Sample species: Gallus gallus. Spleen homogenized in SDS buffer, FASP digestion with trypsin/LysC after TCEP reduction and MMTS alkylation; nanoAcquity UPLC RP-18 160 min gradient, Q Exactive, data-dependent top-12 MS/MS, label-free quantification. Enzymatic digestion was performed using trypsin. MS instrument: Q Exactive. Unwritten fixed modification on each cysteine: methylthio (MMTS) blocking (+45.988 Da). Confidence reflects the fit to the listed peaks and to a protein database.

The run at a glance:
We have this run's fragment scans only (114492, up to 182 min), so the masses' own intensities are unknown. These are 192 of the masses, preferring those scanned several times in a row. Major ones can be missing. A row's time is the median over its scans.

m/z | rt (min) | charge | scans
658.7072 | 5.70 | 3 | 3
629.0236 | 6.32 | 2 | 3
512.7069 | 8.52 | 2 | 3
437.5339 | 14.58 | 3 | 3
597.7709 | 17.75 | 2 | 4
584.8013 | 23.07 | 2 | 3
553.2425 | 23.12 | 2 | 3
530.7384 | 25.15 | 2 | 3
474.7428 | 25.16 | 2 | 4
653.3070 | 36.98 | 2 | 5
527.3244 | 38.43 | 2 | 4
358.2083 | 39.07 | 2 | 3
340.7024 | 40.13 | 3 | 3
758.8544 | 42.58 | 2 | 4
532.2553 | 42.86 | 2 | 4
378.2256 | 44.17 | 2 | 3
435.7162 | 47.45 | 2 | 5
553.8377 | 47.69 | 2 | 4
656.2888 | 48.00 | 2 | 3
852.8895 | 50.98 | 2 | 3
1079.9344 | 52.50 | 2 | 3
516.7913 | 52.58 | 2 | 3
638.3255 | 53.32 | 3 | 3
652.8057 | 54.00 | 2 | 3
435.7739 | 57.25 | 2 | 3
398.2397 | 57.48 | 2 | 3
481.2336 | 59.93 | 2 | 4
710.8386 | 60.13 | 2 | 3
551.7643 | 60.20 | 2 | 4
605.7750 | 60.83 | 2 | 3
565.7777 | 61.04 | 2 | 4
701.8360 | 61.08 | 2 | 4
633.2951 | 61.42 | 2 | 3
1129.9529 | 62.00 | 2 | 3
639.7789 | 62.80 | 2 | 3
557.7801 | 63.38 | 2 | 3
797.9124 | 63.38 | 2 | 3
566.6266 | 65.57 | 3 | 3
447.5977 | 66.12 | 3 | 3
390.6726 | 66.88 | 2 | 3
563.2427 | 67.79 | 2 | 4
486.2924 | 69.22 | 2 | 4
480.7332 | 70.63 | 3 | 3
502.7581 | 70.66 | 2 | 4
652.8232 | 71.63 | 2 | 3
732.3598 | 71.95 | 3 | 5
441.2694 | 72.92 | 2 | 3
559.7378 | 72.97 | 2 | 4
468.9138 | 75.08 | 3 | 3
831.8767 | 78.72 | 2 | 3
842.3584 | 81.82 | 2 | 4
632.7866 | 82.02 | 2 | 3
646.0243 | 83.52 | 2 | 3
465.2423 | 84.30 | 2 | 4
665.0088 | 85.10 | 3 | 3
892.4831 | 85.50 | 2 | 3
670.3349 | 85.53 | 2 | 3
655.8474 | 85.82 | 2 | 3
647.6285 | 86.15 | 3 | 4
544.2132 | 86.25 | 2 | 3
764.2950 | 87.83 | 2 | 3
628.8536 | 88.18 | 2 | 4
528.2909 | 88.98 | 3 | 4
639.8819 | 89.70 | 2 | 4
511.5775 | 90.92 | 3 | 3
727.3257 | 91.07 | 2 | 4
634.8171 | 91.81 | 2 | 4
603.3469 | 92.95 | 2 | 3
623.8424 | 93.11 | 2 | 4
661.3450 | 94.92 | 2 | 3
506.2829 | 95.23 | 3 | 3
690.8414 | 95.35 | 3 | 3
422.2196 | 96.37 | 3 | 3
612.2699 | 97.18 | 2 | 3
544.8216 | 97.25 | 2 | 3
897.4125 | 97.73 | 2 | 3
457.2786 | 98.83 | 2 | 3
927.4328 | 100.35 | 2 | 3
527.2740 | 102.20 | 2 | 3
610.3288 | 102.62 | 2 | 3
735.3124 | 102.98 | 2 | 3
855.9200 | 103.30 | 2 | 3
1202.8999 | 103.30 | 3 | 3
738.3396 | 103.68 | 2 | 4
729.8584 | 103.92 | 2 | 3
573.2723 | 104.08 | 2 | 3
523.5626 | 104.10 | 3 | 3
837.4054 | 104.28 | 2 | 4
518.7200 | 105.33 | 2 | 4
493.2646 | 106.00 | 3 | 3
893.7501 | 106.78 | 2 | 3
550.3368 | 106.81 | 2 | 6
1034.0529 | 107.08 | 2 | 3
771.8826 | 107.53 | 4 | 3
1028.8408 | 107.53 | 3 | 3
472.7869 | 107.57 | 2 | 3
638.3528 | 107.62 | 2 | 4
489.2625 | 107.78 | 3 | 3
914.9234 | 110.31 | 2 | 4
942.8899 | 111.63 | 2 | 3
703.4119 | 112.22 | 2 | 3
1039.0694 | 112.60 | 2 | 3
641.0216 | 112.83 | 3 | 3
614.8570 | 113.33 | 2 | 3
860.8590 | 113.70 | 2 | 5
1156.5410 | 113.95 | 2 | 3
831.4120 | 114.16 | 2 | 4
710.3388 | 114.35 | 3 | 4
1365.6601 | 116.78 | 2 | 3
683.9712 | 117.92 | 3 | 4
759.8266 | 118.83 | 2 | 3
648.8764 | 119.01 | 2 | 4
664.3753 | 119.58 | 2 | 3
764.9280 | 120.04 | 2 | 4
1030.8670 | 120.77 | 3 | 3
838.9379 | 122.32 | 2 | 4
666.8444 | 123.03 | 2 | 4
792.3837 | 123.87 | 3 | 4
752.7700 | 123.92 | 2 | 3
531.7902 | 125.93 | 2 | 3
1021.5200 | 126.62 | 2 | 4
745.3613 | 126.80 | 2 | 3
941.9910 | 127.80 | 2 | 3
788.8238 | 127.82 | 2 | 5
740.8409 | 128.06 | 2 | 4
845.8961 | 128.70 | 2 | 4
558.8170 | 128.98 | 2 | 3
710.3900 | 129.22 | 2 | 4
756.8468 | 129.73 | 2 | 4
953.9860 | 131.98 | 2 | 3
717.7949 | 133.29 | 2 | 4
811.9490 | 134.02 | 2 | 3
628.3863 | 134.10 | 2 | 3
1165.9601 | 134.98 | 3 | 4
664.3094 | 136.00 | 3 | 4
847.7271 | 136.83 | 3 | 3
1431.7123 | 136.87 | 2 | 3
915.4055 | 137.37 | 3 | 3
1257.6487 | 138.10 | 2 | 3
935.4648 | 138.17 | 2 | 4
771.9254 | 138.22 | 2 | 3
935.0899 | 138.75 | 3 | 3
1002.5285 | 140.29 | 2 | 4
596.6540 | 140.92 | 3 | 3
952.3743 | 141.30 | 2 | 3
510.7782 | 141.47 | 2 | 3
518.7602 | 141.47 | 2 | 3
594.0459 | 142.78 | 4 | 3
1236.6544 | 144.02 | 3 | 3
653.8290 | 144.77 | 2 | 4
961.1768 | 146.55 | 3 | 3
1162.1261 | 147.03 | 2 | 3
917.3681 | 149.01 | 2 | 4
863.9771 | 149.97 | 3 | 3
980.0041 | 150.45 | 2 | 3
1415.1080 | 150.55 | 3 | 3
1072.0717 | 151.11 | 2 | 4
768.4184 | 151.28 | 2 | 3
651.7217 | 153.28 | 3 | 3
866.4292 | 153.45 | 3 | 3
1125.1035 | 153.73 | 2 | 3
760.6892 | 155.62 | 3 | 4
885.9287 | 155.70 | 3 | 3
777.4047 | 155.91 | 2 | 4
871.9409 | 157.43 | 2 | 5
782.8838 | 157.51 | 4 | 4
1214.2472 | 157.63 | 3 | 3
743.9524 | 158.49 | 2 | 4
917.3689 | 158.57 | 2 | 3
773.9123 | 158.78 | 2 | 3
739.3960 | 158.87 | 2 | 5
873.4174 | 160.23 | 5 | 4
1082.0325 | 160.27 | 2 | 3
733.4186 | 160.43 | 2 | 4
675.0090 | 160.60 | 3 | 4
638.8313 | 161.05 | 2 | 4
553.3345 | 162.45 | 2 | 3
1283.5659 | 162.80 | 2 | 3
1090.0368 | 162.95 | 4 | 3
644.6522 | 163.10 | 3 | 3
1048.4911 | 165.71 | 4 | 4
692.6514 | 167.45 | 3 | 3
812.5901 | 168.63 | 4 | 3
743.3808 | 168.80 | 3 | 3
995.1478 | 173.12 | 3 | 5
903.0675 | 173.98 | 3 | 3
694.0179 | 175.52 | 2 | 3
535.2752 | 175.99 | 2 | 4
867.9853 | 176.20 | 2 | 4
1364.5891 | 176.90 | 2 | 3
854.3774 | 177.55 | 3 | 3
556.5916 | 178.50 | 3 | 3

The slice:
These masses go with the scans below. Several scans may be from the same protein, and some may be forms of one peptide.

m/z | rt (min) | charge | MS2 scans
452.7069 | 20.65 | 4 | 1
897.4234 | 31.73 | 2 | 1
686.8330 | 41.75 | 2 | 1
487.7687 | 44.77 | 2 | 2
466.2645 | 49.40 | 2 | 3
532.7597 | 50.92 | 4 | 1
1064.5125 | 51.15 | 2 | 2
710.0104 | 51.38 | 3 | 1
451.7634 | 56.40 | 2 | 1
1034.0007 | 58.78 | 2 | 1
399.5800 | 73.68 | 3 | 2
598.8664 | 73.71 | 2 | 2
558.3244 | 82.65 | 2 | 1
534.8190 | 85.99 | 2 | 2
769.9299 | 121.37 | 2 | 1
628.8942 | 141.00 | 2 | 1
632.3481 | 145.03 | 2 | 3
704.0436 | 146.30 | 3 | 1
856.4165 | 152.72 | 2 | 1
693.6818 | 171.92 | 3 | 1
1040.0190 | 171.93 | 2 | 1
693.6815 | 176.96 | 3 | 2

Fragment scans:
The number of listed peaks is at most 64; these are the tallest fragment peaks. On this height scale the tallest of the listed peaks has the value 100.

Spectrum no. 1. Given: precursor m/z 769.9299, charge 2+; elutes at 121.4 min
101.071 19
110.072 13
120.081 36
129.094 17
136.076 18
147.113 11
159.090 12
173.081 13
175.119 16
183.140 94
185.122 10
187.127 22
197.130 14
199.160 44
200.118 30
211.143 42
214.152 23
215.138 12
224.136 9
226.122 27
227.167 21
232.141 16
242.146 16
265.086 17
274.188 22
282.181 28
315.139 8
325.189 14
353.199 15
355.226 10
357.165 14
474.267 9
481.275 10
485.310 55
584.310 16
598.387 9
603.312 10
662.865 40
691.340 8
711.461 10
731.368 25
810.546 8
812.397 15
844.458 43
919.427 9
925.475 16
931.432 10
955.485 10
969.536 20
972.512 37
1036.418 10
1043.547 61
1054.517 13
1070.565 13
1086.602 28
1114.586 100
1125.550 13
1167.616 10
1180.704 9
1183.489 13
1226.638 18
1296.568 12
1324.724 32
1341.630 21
Assignments:
y1 +R: 175.119
y2 +G: 232.141
y4 +LE: 474.267
y5 +E: 603.312
y6 +Q: 731.368
y7 +L: 844.458
y8 +Q: 972.512
y9 +A: 1043.547
y10 +A: 1114.586
y12 +PI: 1324.724
y12^2+: 662.865
b2 +LT: 215.138
y8-NH3: 955.485
b2-H2O: 197.130
PIA internal: 282.181
PIAAQ internal: 481.275
imm(Q): 101.071
Peptide call: LTPIAAQLQELEGR
Confidence in the match: 99%
Other possibilities: none in contention
Apparently also in the isolation window: AQDTAELFFEDVR (2+), giving y2 274.188, y6 812.397, y7 925.475, y8 1054.517, y11 1341.630

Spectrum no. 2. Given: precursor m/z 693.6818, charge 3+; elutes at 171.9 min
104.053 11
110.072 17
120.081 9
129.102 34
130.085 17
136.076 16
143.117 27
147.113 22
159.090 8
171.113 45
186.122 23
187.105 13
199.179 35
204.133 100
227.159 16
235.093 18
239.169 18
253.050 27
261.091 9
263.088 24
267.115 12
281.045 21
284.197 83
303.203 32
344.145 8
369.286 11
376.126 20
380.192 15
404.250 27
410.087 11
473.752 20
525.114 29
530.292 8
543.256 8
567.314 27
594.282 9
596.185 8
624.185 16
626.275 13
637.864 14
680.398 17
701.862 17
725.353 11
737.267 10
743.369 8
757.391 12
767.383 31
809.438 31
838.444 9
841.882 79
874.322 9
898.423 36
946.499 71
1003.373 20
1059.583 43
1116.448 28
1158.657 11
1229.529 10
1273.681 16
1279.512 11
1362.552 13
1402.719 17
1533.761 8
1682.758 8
Assignments:
y1 +K: 147.113
y2 +G: 204.133
y3 +V: 303.203
y4 +T: 404.250
y5 +Y: 567.314
y6 +I: 680.398
y7 +E: 809.438
y8 +H: 946.499
y8^2+: 473.752
y9 +I: 1059.583
y9^2+: 530.292
y10 +V: 1158.657
y11 +D: 1273.681
y12 +E: 1402.719
y12^2+: 701.862
y13 +M: 1533.761
y13^2+: 767.383
y14 +C: 1682.758
y14^2+: 841.882
y15^2+ +I: 898.423
b2 +LG: 171.113
b3 +I: 284.197
y1-H2O: 129.102
y1-NH3: 130.085
y2-H2O: 186.122
y2-NH3: 187.105
a2: 143.117
IC-CO internal: 235.093
CM-CO internal: 253.050
ME internal: 261.091
IC internal: 263.088
CM internal: 281.045
EDV internal: 344.145
IHE internal: 380.192
CME internal: 410.087
CMED internal: 525.114
HEIY internal: 543.256
imm(M): 104.053
imm(H): 110.072
imm(Y): 136.076
Peptide call: LGIICMEDVIHEIYTVGK
Confidence in the match: 99%
Other possibilities: none in contention

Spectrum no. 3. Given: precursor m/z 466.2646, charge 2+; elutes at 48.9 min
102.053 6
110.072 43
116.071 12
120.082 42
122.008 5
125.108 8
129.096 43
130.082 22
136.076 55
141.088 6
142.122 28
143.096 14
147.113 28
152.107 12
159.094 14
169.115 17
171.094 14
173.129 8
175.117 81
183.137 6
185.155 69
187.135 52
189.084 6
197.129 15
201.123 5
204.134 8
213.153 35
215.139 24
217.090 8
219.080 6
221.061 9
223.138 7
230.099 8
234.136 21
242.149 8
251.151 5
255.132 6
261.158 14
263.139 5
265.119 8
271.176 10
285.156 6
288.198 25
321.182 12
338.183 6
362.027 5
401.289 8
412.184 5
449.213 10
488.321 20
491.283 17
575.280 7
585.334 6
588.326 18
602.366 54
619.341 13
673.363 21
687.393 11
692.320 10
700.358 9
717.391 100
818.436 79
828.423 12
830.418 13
Assignments:
y1 +R: 175.117
y2 +I: 288.198
y3 +L: 401.289
y4 +S: 488.321
y5 +N: 602.366
y6 +D: 717.391
y7 +T: 818.436
b2 +LT: 215.139
y2-NH3: 271.176
y5-NH3: 585.334
y6-NH3: 700.358
b2-H2O: 197.129
Peptide call: LTDNSLIR
Confidence in the match: 99%
Other possibilities: none in contention

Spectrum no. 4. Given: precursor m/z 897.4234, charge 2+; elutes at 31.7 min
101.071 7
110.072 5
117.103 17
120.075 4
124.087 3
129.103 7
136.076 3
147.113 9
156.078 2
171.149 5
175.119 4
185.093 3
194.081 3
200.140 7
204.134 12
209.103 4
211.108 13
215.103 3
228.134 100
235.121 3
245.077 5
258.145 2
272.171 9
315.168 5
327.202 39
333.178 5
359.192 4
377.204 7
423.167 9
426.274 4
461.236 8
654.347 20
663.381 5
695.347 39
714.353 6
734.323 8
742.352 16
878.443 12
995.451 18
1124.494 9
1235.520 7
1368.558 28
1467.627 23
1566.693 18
Assignments:
y1 +K: 147.113
y2 +G: 204.134
y3 +E: 333.178
y4 +Q: 461.236
y6 +PH: 695.347
y9 +GDQ: 995.451
y10 +E: 1124.494
y12 +DE: 1368.558
y13 +V: 1467.627
y13^2+: 734.323
y14 +V: 1566.693
b2 +VQ: 228.134
b3 +V: 327.202
b4 +V: 426.274
y1-H2O: 129.103
y3-H2O: 315.168
y11-H2O: 1235.520
b2-NH3: 211.108
a2: 200.140
VD internal: 215.103
PH internal: 235.121
DE internal: 245.077
imm(Q): 101.071
imm(H): 110.072
Peptide call: VQVVDEEGDQPHQEGK
Confidence in the match: 90%
Other possibilities: none in contention

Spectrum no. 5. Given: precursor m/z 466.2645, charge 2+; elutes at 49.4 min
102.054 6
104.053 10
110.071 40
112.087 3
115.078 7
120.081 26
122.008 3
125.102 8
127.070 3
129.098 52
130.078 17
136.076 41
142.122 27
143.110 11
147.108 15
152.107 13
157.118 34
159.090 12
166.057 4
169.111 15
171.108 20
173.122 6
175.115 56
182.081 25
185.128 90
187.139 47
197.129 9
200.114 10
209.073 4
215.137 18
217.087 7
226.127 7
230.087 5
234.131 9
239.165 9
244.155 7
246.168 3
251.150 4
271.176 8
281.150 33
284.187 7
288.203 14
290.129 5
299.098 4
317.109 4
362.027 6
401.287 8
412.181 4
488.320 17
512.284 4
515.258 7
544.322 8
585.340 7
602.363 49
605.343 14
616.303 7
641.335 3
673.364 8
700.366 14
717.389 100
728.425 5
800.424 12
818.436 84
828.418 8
The same precursor as scan 3. The peaks in common include that scan's b2, y2, y3, y4, y5, y6 and y7.
Assignments:
y2 +IR: 288.203
y3 +L: 401.287
y4 +S: 488.320
y5 +N: 602.363
y6 +D: 717.389
y7 +T: 818.436
b2 +LT: 215.137
y2-NH3: 271.176
y5-NH3: 585.340
y6-NH3: 700.366
y7-H2O: 800.424
b2-H2O: 197.129
DNS-H2O internal: 299.098
DNS internal: 317.109
imm(R-NH3): 112.087
Peptide call: LTDNSLIR
Confidence in the match: 99%
Other possibilities: none in contention

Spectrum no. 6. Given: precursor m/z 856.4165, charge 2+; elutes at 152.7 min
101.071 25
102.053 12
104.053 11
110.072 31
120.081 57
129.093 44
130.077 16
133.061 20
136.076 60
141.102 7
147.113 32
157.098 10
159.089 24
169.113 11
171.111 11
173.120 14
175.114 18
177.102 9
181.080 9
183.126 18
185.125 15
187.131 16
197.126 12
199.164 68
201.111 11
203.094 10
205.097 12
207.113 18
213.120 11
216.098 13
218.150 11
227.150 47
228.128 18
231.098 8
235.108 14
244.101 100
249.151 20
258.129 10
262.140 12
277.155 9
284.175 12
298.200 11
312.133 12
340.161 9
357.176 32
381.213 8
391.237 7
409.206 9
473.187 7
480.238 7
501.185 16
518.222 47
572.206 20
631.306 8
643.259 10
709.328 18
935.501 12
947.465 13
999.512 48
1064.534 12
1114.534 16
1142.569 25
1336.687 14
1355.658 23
Assignments:
y1 +K: 147.113
y2 +D: 262.140
y3 +F: 409.206
y5 +HY: 709.328
y7 +II: 935.501
y8 +E: 1064.534
y10 +YQ: 1355.658
b3 +DQL: 357.176
a2: 216.098
imm(Q): 101.071
imm(H): 110.072
imm(F): 120.081
imm(Y): 136.076
Peptide call: DQLYQEIIHYFDK
Confidence in the match: 99%
Other possibilities: none in contention

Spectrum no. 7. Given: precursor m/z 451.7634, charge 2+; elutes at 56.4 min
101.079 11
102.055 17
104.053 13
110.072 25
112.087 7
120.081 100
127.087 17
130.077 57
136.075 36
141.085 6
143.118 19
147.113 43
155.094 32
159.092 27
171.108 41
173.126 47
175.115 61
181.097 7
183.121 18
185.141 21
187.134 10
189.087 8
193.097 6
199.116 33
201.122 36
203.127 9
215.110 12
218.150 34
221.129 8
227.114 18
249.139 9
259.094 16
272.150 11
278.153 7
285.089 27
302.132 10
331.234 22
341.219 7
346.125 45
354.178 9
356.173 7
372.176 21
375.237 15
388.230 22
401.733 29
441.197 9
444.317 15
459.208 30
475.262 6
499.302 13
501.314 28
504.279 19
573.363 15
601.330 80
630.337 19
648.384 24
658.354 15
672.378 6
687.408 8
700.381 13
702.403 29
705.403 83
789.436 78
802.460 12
Assignments:
y1 +K: 147.113
y2 +A: 218.150
y3 +L: 331.234
y4 +L: 444.317
y5 +E: 573.363
y6 +E: 702.403
y7 +S: 789.436
b2 +LS: 201.122
b4 +EE: 459.208
b4-H2O: 441.197
a2: 173.126
SEE internal: 346.125
EEL internal: 372.176
imm(E): 102.055
Peptide call: LSEELLAK
Confidence in the match: 99%
Other possibilities: none in contention

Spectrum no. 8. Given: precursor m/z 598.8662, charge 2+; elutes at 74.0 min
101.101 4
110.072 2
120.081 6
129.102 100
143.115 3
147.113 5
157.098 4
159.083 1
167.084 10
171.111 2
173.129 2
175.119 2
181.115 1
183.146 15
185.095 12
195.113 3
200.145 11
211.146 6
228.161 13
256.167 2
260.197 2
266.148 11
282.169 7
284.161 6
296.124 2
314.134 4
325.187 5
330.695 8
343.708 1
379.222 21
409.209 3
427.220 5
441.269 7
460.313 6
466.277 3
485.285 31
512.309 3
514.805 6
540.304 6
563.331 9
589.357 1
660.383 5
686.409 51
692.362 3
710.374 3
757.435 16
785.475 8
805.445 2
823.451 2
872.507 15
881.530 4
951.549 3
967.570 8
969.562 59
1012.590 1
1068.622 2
Assignments:
y1 +K: 147.113
y2 +L: 260.197
y4 +SL: 460.313
y5 +E: 589.357
y6 +P: 686.409
y6^2+: 343.708
y7 +V: 785.475
y8 +S: 872.507
y9 +P: 969.562
y9^2+: 485.285
y10 +V: 1068.622
b5^2+: 256.167
y1-H2O: 129.102
y9-H2O: 951.549
b2-NH3: 211.146
VPS-H2O internal: 266.148
VPS internal: 284.161
PES-H2O internal: 296.124
PES internal: 314.134
PESL internal: 427.220
PESLL internal: 540.304
Peptide call: KVPSVPESLLK
Confidence in the match: 99%
Other possibilities: none in contention

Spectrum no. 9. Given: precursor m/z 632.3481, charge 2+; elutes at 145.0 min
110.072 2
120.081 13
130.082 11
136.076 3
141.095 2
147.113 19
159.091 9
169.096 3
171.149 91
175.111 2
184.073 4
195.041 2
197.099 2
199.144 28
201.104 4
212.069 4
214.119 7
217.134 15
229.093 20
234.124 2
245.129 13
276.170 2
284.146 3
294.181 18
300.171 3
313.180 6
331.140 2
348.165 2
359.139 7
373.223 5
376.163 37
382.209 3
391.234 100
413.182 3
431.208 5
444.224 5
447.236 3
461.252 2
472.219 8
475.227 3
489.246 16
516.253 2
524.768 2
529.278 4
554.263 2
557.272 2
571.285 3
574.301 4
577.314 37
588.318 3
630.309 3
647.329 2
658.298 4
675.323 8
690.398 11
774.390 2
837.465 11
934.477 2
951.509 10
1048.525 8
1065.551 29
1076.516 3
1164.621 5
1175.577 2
Assignments:
y1 +K: 147.113
y2 +F: 294.181
y3 +P: 391.234
y4 +W: 577.314
y5 +L: 690.398
y6 +F: 837.465
y7 +N: 951.509
y8 +N: 1065.551
y9 +V: 1164.621
b2 +VV: 199.144
b5 +NNF: 574.301
y2-H2O: 276.170
y3-H2O: 373.223
y7-NH3: 934.477
y8-NH3: 1048.525
y8-NH3^2+: 524.768
b5-NH3: 557.272
a2: 171.149
VN internal: 214.119
PF-CO internal: 217.134
NN internal: 229.093
PF internal: 245.129
LW internal: 300.171
NNF internal: 376.163
WPF internal: 431.208
FLW internal: 447.236
VNNF internal: 475.227
NNFL internal: 489.246
imm(F): 120.081
imm(W): 159.091
Peptide call: VVNNFLWPFK
Confidence in the match: 99%
Other possibilities: none in contention

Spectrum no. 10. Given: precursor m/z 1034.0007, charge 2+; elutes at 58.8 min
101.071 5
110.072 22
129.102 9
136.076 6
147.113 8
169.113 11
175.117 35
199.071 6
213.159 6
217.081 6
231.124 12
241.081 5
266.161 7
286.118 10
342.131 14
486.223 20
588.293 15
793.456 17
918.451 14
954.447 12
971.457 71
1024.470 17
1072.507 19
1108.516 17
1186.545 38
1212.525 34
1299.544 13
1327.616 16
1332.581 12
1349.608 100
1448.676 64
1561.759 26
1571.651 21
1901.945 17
Assignments:
y1 +R: 175.117
y9: 971.457
y9^2+: 486.223
y10 +T: 1072.507
y11 +N: 1186.545
y12 +Y: 1349.608
y13 +V: 1448.676
y14 +L: 1561.759
b2 +ES: 217.081
y12-NH3: 1332.581
b2-H2O: 199.071
parent-NH3^2+: 1024.470
LV internal: 213.159
imm(H): 110.072
imm(Y): 136.076
Peptide call: ESSSLLVYNTPSHTEASSR at M+2
Confidence in the match: 90%
Other possibilities: none in contention

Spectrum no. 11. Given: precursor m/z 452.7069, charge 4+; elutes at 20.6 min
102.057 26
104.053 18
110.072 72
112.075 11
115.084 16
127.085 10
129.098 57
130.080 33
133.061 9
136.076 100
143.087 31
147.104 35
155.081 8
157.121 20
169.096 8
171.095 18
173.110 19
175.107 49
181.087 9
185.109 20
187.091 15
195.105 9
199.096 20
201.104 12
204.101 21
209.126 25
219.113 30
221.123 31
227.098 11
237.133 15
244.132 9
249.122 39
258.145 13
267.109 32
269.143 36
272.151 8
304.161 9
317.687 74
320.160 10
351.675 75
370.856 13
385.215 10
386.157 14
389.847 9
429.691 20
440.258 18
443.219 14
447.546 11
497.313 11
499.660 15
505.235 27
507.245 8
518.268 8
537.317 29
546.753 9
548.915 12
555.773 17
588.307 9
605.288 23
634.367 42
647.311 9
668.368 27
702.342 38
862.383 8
Assignments:
y6^2+: 385.215
y8^2+ +ED: 507.245
y9^2+ +P: 555.773
y9^3+: 370.856
y12^3+ +HEH: 505.235
y13^3+ +M: 548.915
y2-H2O: 258.145
imm(M): 104.053
imm(H): 110.072
imm(Y): 136.076
Peptide call: YMHEHPEDHDKIEK
Confidence in the match: 90%
Other possibilities: none in contention

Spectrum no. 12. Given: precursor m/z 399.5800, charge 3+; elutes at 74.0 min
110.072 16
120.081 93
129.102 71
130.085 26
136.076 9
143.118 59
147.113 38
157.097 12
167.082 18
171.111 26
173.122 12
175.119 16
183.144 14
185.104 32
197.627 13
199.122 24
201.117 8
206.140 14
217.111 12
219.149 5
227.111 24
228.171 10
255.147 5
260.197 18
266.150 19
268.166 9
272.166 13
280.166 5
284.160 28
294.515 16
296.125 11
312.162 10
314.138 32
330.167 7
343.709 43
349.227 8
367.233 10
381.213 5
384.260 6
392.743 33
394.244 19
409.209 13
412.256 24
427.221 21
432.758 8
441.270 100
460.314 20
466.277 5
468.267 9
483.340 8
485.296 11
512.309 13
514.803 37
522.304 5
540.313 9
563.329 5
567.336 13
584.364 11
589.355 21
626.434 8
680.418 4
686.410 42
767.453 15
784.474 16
Same neutral mass as scan 8, at another charge and at about the same time. Shared peaks include scan 8's y1, y2, y4, y5, y6 and y6^2+.
Assignments:
y1 +K: 147.113
y2 +L: 260.197
y4 +SL: 460.314
y5 +E: 589.355
y6 +P: 686.410
y6^2+: 343.709
b2 +KV: 228.171
b4 +PS: 412.256
y1-H2O: 129.102
y1-NH3: 130.085
b4-H2O: 394.244
b4-H2O^2+: 197.627
a4: 384.260
VPS-H2O internal: 266.150
VPS internal: 284.160
PES-H2O internal: 296.125
PES internal: 314.138
ESL internal: 330.167
PSVP internal: 381.213
PESL internal: 427.221
Peptide call: KVPSVPESLLK
Confidence in the match: 99%
Other possibilities: none in contention

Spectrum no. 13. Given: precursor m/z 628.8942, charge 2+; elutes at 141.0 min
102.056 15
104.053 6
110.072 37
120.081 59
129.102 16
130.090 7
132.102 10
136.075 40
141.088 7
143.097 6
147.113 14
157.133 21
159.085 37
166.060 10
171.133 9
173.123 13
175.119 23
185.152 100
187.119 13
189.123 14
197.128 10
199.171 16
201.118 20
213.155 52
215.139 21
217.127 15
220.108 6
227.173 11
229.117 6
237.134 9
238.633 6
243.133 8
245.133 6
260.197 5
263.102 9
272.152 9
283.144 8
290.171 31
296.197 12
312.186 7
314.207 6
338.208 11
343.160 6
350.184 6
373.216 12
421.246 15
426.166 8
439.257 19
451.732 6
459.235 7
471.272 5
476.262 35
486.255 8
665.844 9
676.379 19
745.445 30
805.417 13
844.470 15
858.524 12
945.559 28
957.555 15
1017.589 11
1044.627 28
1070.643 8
Assignments:
y1 +K: 147.113
y2 +L: 260.197
y7: 745.445
y8 +L: 858.524
y9 +S: 945.559
y10 +V: 1044.627
y1-H2O: 129.102
Peptide call: LVVSLGSIDLLK
Confidence in the match: 90%
Other possibilities: none in contention

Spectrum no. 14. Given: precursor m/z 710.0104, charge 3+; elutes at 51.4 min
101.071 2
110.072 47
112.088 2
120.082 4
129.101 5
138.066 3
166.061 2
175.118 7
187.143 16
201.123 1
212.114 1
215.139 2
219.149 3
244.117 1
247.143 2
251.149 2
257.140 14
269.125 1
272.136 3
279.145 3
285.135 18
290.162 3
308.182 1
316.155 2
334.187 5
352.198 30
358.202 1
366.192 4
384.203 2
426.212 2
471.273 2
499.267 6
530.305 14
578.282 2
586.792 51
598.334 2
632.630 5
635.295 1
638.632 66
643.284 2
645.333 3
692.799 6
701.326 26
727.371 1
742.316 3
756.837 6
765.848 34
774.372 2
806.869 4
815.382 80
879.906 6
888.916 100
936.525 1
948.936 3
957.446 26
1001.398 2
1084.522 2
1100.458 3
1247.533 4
Assignments:
y1 +R: 175.118
y4 +QIN: 530.305
y5 +D: 645.333
y6 +E: 774.372
y10^2+: 586.792
y13^2+ +GGD: 701.326
y14^2+ +E: 765.848
y15^2+ +V: 815.382
y16^2+ +F: 888.916
y17^2+ +H: 957.446
y17^3+: 638.632
b2 +TI: 215.139
b3 +H: 352.198
b4 +F: 499.267
b5 +V: 598.334
b6 +E: 727.371
y2-NH3: 272.136
y4-NH3^2+: 257.140
y10-NH3^2+: 578.282
y11-H2O^2+: 635.295
y14-H2O^2+: 756.837
y15-NH3^2+: 806.869
y16-H2O^2+: 879.906
y17-NH3^2+: 948.936
b3-H2O: 334.187
a2: 187.143
a4: 471.273
FV-CO internal: 219.149
FV internal: 247.143
IH internal: 251.149
HF internal: 285.135
HFV internal: 384.203
imm(Q): 101.071
imm(H): 110.072
imm(R-NH3): 112.088
imm(F): 120.082
Peptide call: TIHFVEGGDAGNREDQINR
Confidence in the match: 99%
Other possibilities: none in contention

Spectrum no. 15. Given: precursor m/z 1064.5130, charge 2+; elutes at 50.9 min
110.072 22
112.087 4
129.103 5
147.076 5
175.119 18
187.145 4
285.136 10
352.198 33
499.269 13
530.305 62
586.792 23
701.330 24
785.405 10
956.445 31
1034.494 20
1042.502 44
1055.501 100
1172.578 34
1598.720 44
Same neutral mass as scan 14, in a different charge state and at about the same time. The peaks in common include scan 14's b3, b4, y1, y4, y10^2+ and y13^2+.
Assignments:
y1 +R: 175.119
y4 +QIN: 530.305
y10: 1172.578
y10^2+: 586.792
y13^2+ +GGD: 701.330
b3 +TIH: 352.198
b4 +F: 499.269
b9: 956.445
b15: 1598.720
a2: 187.145
parent-H2O^2+: 1055.501
HF internal: 285.136
imm(H): 110.072
imm(R-NH3): 112.087
Peptide call: TIHFVEGGDAGNREDQINR
Confidence in the match: 90%
Other possibilities: none in contention

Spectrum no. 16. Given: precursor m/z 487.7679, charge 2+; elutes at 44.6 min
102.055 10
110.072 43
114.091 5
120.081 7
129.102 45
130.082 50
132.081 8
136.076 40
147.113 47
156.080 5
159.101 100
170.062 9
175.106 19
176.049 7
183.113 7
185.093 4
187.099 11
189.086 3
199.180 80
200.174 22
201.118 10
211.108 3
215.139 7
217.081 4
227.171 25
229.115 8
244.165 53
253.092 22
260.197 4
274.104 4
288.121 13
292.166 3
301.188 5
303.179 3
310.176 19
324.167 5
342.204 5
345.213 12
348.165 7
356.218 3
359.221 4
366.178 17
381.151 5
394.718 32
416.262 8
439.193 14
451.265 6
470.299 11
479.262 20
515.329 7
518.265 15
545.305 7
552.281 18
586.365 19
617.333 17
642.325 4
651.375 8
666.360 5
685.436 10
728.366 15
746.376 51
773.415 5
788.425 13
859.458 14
Assignments:
y1 +K: 147.113
y2 +Y: 310.176
y5 +DLI: 651.375
y6 +H: 788.425
y6^2+: 394.718
b3 +SVH: 324.167
b4 +D: 439.193
b5 +L: 552.281
y1-H2O: 129.102
y2-H2O: 292.166
parent-NH3^2+: 479.262
DLI internal: 342.204
HDL internal: 366.178
imm(H): 110.072
imm(Y): 136.076
Peptide call: SVHDLIYK
Confidence in the match: 99%
Other possibilities: none in contention

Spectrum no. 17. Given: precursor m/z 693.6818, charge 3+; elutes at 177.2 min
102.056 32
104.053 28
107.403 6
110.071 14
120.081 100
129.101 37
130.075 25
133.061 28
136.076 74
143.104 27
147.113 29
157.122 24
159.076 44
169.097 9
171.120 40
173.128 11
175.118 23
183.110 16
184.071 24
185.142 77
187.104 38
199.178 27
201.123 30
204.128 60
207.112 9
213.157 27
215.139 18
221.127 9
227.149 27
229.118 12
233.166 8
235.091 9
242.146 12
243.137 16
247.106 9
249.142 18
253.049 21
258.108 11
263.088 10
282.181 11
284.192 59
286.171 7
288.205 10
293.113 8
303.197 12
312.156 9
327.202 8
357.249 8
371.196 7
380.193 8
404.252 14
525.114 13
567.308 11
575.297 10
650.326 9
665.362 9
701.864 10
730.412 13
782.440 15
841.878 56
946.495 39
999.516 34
Same precursor as scan 2, but 5 min later. Recurring here: that scan's b3, y1, y3, y4, y5, y8, y12^2+ and y14^2+.
Assignments:
y1 +K: 147.113
y3 +VG: 303.197
y4 +T: 404.252
y5 +Y: 567.308
y8 +HEI: 946.495
y12^2+: 701.864
y14^2+ +CM: 841.878
b3 +LGI: 284.192
y1-H2O: 129.101
y2-NH3: 187.104
y3-NH3: 286.171
IHE internal: 380.193
CMED internal: 525.114
imm(E): 102.056
imm(M): 104.053
imm(H): 110.071
imm(Y): 136.076
Peptide call: LGIICMEDVIHEIYTVGK
Confidence in the match: 90%
Other possibilities: none in contention

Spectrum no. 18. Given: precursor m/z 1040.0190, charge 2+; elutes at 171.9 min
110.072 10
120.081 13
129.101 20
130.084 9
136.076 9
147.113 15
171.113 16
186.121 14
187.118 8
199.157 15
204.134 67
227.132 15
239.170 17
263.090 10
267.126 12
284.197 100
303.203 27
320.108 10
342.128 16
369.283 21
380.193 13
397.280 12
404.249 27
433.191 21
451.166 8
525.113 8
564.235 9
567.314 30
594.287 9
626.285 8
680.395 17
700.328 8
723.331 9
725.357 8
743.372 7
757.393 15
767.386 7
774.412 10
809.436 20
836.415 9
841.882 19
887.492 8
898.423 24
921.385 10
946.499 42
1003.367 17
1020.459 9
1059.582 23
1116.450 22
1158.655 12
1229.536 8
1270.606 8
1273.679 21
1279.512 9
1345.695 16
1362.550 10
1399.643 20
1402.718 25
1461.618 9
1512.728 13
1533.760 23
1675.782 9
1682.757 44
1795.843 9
Same neutral mass as scan 2, at another charge and at about the same time. Shared peaks include that scan's y10, y11, y12, y13, y13^2+, y14, y14^2+ and y15^2+.
Assignments:
y1 +K: 147.113
y2 +G: 204.134
y3 +V: 303.203
y4 +T: 404.249
y5 +Y: 567.314
y6 +I: 680.395
y7 +E: 809.436
y8 +H: 946.499
y9 +I: 1059.582
y10 +V: 1158.655
y11 +D: 1273.679
y12 +E: 1402.718
y13 +M: 1533.760
y13^2+: 767.386
y14 +C: 1682.757
y14^2+: 841.882
y15 +I: 1795.843
y15^2+: 898.423
b2 +LG: 171.113
b3 +I: 284.197
b4 +I: 397.280
b8: 921.385
b9 +V: 1020.459
b11 +IH: 1270.606
b12 +E: 1399.643
b12^2+: 700.328
b13 +I: 1512.728
b14 +Y: 1675.782
y1-H2O: 129.101
a4: 369.283
IC internal: 263.090
IHE internal: 380.193
GIIC internal: 433.191
CMED internal: 525.113
imm(H): 110.072
imm(Y): 136.076
Peptide call: LGIICMEDVIHEIYTVGK
Confidence in the match: 99%
Other possibilities: none in contention

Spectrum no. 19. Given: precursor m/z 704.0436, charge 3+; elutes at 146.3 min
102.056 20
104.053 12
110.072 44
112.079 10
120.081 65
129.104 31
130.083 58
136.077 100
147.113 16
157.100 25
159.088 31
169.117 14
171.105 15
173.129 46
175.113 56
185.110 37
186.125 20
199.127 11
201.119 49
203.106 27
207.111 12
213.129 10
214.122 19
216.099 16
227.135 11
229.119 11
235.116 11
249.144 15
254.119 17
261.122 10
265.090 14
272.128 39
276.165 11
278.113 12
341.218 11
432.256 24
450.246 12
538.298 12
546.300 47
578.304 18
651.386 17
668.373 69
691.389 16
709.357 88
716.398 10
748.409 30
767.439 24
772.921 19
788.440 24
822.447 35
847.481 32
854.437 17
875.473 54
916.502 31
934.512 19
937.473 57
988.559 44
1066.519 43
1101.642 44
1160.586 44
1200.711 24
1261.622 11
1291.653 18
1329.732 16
Assignments:
y4: 538.298
y5 +L: 651.386
y6 +H: 788.440
y7 +S: 875.473
y8 +L: 988.559
y9 +L: 1101.642
y10 +V: 1200.711
y13^2+ +NTE: 772.921
b2 +TT: 203.106
b3-H2O: 272.128
imm(E): 102.056
imm(H): 110.072
imm(Y): 136.077
Peptide call: TTSLYNTEVLLSHLSYLR
Confidence in the match: 99%
Other possibilities: none in contention

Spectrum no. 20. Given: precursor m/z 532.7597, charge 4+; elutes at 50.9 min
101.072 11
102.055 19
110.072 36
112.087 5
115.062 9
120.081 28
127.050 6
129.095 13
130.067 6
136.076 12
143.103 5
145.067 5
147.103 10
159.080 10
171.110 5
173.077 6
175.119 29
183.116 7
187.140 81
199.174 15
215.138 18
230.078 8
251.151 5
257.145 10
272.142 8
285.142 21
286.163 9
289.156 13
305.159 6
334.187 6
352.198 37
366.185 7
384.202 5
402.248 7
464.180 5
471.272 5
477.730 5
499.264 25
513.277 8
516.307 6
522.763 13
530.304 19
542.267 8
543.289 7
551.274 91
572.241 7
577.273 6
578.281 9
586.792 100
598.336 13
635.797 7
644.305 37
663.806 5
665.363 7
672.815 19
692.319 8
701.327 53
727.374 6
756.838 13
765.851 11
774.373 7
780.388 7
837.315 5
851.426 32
Same neutral mass as scan 14, in a different charge state and at about the same time. Shared peaks include that scan's b5, b6, y1, y4, y6, y10^2+, y13^2+ and y14^2+.
Assignments:
y1 +R: 175.119
y3 +IN: 402.248
y4 +Q: 530.304
y6 +ED: 774.373
y8^2+ +NR: 522.763
y9^2+ +G: 551.274
y10^2+ +A: 586.792
y11^2+ +D: 644.305
y12^2+ +G: 672.815
y13^2+ +G: 701.327
y14^2+ +E: 765.851
b2 +TI: 215.138
b3 +H: 352.198
b4 +F: 499.264
b5 +V: 598.336
b6 +E: 727.374
y4-NH3: 513.277
y4-NH3^2+: 257.145
y9-H2O^2+: 542.267
y10-NH3^2+: 578.281
y11-NH3^2+: 635.797
y12-H2O^2+: 663.806
y13-H2O^2+: 692.319
y14-H2O^2+: 756.838
b3-H2O: 334.187
a4: 471.272
GGD internal: 230.078
IH internal: 251.151
HFV internal: 384.202
imm(Q): 101.072
imm(E): 102.055
imm(H): 110.072
imm(R-NH3): 112.087
imm(F): 120.081
Peptide call: TIHFVEGGDAGNREDQINR
Confidence in the match: 99%
Other possibilities: none in contention

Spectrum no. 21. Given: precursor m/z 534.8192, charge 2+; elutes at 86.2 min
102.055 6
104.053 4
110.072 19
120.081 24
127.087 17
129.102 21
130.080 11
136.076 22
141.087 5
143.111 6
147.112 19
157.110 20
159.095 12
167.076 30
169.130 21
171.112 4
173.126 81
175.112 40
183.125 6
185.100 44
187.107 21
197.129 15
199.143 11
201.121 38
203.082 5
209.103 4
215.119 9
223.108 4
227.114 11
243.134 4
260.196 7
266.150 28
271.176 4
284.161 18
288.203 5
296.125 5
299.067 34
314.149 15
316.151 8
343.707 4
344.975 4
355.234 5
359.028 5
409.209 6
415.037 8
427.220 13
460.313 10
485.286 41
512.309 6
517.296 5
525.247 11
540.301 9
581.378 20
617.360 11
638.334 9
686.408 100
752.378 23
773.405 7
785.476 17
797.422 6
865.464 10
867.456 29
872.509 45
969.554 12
Compared with scan 8, this peptide measures about 128.09 Da lighter. The peaks in common include that scan's y2, y4, y6, y6^2+, y7, y8, y9 and y9^2+.
Assignments:
y1 +K: 147.112
y2 +L: 260.196
y4 +SL: 460.313
y6 +PE: 686.408
y6^2+: 343.707
y7 +V: 785.476
y8 +S: 872.509
y9 +P: 969.554
y9^2+: 485.286
b2 +VP: 197.129
b3 +S: 284.161
y1-H2O: 129.102
b3-H2O: 266.150
PESL internal: 427.220
PESLL internal: 540.301
imm(E): 102.055
Peptide call: VPSVPESLLK
Confidence in the match: 99%
Other possibilities: none in contention

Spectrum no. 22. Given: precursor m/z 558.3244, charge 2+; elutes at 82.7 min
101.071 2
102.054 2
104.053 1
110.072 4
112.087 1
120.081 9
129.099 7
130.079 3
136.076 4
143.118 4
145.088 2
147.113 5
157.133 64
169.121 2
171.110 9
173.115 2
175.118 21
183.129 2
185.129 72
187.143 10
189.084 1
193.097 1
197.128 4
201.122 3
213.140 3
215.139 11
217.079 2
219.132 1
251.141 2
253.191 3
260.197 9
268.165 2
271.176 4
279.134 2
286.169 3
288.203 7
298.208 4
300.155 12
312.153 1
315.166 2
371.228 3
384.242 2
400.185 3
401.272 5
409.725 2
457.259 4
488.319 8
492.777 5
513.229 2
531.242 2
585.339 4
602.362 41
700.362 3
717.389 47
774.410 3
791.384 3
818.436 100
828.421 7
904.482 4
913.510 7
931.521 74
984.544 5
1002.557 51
Against scan 3, the neutral mass is about 184.12 Da heavier. The peaks in common include that scan's y1, y2, y4, y5, y6 and y7.
Assignments:
y1 +R: 175.118
y2 +I: 288.203
y4 +SL: 488.319
y5 +N: 602.362
y6 +D: 717.389
y7 +T: 818.436
y7^2+: 409.725
y8 +L: 931.521
y9 +A: 1002.557
b2 +IA: 185.129
y2-NH3: 271.176
y5-NH3: 585.339
y6-NH3: 700.362
y8-H2O: 913.510
y8-H2O^2+: 457.259
y9-H2O: 984.544
y9-H2O^2+: 492.777
a2: 157.133
LT-CO internal: 187.143
LT-H2O internal: 197.128
SL internal: 201.122
LT internal: 215.139
NSL internal: 315.166
imm(R-NH3): 112.087
Peptide call: IALTDNSLIR
Confidence in the match: 99%
Other possibilities: none in contention

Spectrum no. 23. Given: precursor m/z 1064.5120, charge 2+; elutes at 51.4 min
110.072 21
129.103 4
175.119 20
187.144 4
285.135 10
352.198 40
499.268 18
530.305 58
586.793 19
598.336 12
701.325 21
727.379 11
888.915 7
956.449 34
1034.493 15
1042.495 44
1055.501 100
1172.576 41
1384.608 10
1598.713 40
Same neutral mass as scan 14, in a different charge state and at about the same time. Recurring here: that scan's b4, b5, b6, y1, y4, y10^2+, y13^2+ and y16^2+.
Assignments:
y1 +R: 175.119
y4 +QIN: 530.305
y10: 1172.576
y10^2+: 586.793
y13^2+ +GGD: 701.325
y16^2+ +FVE: 888.915
b3 +TIH: 352.198
b4 +F: 499.268
b5 +V: 598.336
b6 +E: 727.379
b9 +GGD: 956.449
b15: 1598.713
a2: 187.144
parent-H2O^2+: 1055.501
HF internal: 285.135
imm(H): 110.072
Peptide call: TIHFVEGGDAGNREDQINR
Confidence in the match: 90%
Other possibilities: none in contention

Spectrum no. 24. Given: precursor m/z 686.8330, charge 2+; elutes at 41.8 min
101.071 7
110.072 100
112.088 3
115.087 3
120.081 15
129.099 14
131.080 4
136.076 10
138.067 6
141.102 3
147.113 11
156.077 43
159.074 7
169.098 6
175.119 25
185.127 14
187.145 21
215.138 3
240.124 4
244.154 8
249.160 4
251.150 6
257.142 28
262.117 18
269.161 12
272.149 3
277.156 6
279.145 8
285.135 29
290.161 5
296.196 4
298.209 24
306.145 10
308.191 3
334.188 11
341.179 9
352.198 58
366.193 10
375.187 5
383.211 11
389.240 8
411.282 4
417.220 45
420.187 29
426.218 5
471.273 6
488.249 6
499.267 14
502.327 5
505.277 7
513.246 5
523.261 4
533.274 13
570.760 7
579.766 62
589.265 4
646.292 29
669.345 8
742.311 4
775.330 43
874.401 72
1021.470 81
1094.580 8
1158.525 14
Relative to scan 14, the neutral mass is about 755.36 Da lighter. Recurring here: that scan's b2, b3, b4 and y1. Shifted by that mass, divided by the ion's charge: that scan's y17^2+ to 579.766 (y11^2+ here).
Assignments:
y1 +R: 175.119
y4 +AGN: 417.220
y6 +GD: 589.265
y7 +G: 646.292
y8 +E: 775.330
y9 +V: 874.401
y10 +F: 1021.470
y11 +H: 1158.525
y11^2+: 579.766
b2 +TI: 215.138
b3 +H: 352.198
b4 +F: 499.267
y11-H2O^2+: 570.760
b3-H2O: 334.188
a2: 187.145
a4: 471.273
IH internal: 251.150
HF-CO internal: 257.142
HF internal: 285.135
HFVE internal: 513.246
imm(H): 110.072
imm(R-NH3): 112.088
imm(F): 120.081
Peptide call: TIHFVEGGDAGNR
Confidence in the match: 99%
Other possibilities: none in contention

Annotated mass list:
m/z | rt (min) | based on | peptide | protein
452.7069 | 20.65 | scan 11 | YMHEHPEDHDKIEK | DOCK1
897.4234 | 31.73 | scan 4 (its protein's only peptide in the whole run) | VQVVDEEGDQPHQEGK | SP3 (rests on one peptide)
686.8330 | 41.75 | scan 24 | TIHFVEGGDAGNR | RPL7
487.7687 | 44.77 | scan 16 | SVHDLIYK | RPL7
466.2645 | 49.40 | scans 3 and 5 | LTDNSLIR | RPL7
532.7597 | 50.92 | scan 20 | TIHFVEGGDAGNREDQINR | RPL7
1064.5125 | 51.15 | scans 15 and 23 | TIHFVEGGDAGNREDQINR | RPL7
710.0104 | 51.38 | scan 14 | TIHFVEGGDAGNREDQINR | RPL7
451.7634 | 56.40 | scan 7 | LSEELLAK | CYP20A1
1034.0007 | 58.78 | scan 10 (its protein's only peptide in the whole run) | ESSSLLVYNTPSHTEASSR at M+2 | FLI1 (rests on one peptide)
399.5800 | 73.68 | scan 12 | KVPSVPESLLK | RPL7
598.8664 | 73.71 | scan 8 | KVPSVPESLLK | RPL7
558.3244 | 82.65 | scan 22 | IALTDNSLIR | RPL7
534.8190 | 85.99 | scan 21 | VPSVPESLLK | RPL7
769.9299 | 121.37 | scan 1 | LTPIAAQLQELEGR | CYP20A1
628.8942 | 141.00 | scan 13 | LVVSLGSIDLLK | CYP20A1
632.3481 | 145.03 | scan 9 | VVNNFLWPFK | RPL7
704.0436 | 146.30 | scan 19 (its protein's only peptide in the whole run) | TTSLYNTEVLLSHLSYLR | FLI1 (rests on one peptide)
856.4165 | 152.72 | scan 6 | DQLYQEIIHYFDK | DOCK1
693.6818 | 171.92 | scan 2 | LGIICMEDVIHEIYTVGK | RPL7
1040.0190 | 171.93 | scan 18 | LGIICMEDVIHEIYTVGK | RPL7
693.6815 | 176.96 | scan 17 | LGIICMEDVIHEIYTVGK | RPL7

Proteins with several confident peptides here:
- Scans 1, 7 and 13: 3 peptides of Cytochrome P450 family 20 subfamily A member 1 (CYP20A1, A0A8V0ZNJ0). These scans cover residues 149-160, 218-225 and 412-425 of its 535 residues.
- Scans 2, 3, 5, 8, 9, 12, 14, 15, 16, 17, 18, 20, 21, 22, 23 and 24: 9 peptides of Large ribosomal subunit protein uL30 (RPL7, Q5ZJ56). These scans cover residues 8-18, 147-154, 165-174, 180-197, 201-210 and 222-240 of its 246 residues.
- Scans 6 and 11: 2 peptides of Dedicator of cytokinesis 1 (DOCK1, A0A8V0X6K0). These scans cover residues 1295-1307 and 1571-1584 of its 1884 residues.
- Scans 10 and 19: 2 peptides of Fli-1 proto-oncogene, ETS transcription factor (FLI1, A0A8V0ZMI8). These scans cover residues 189-225 of its 443 residues.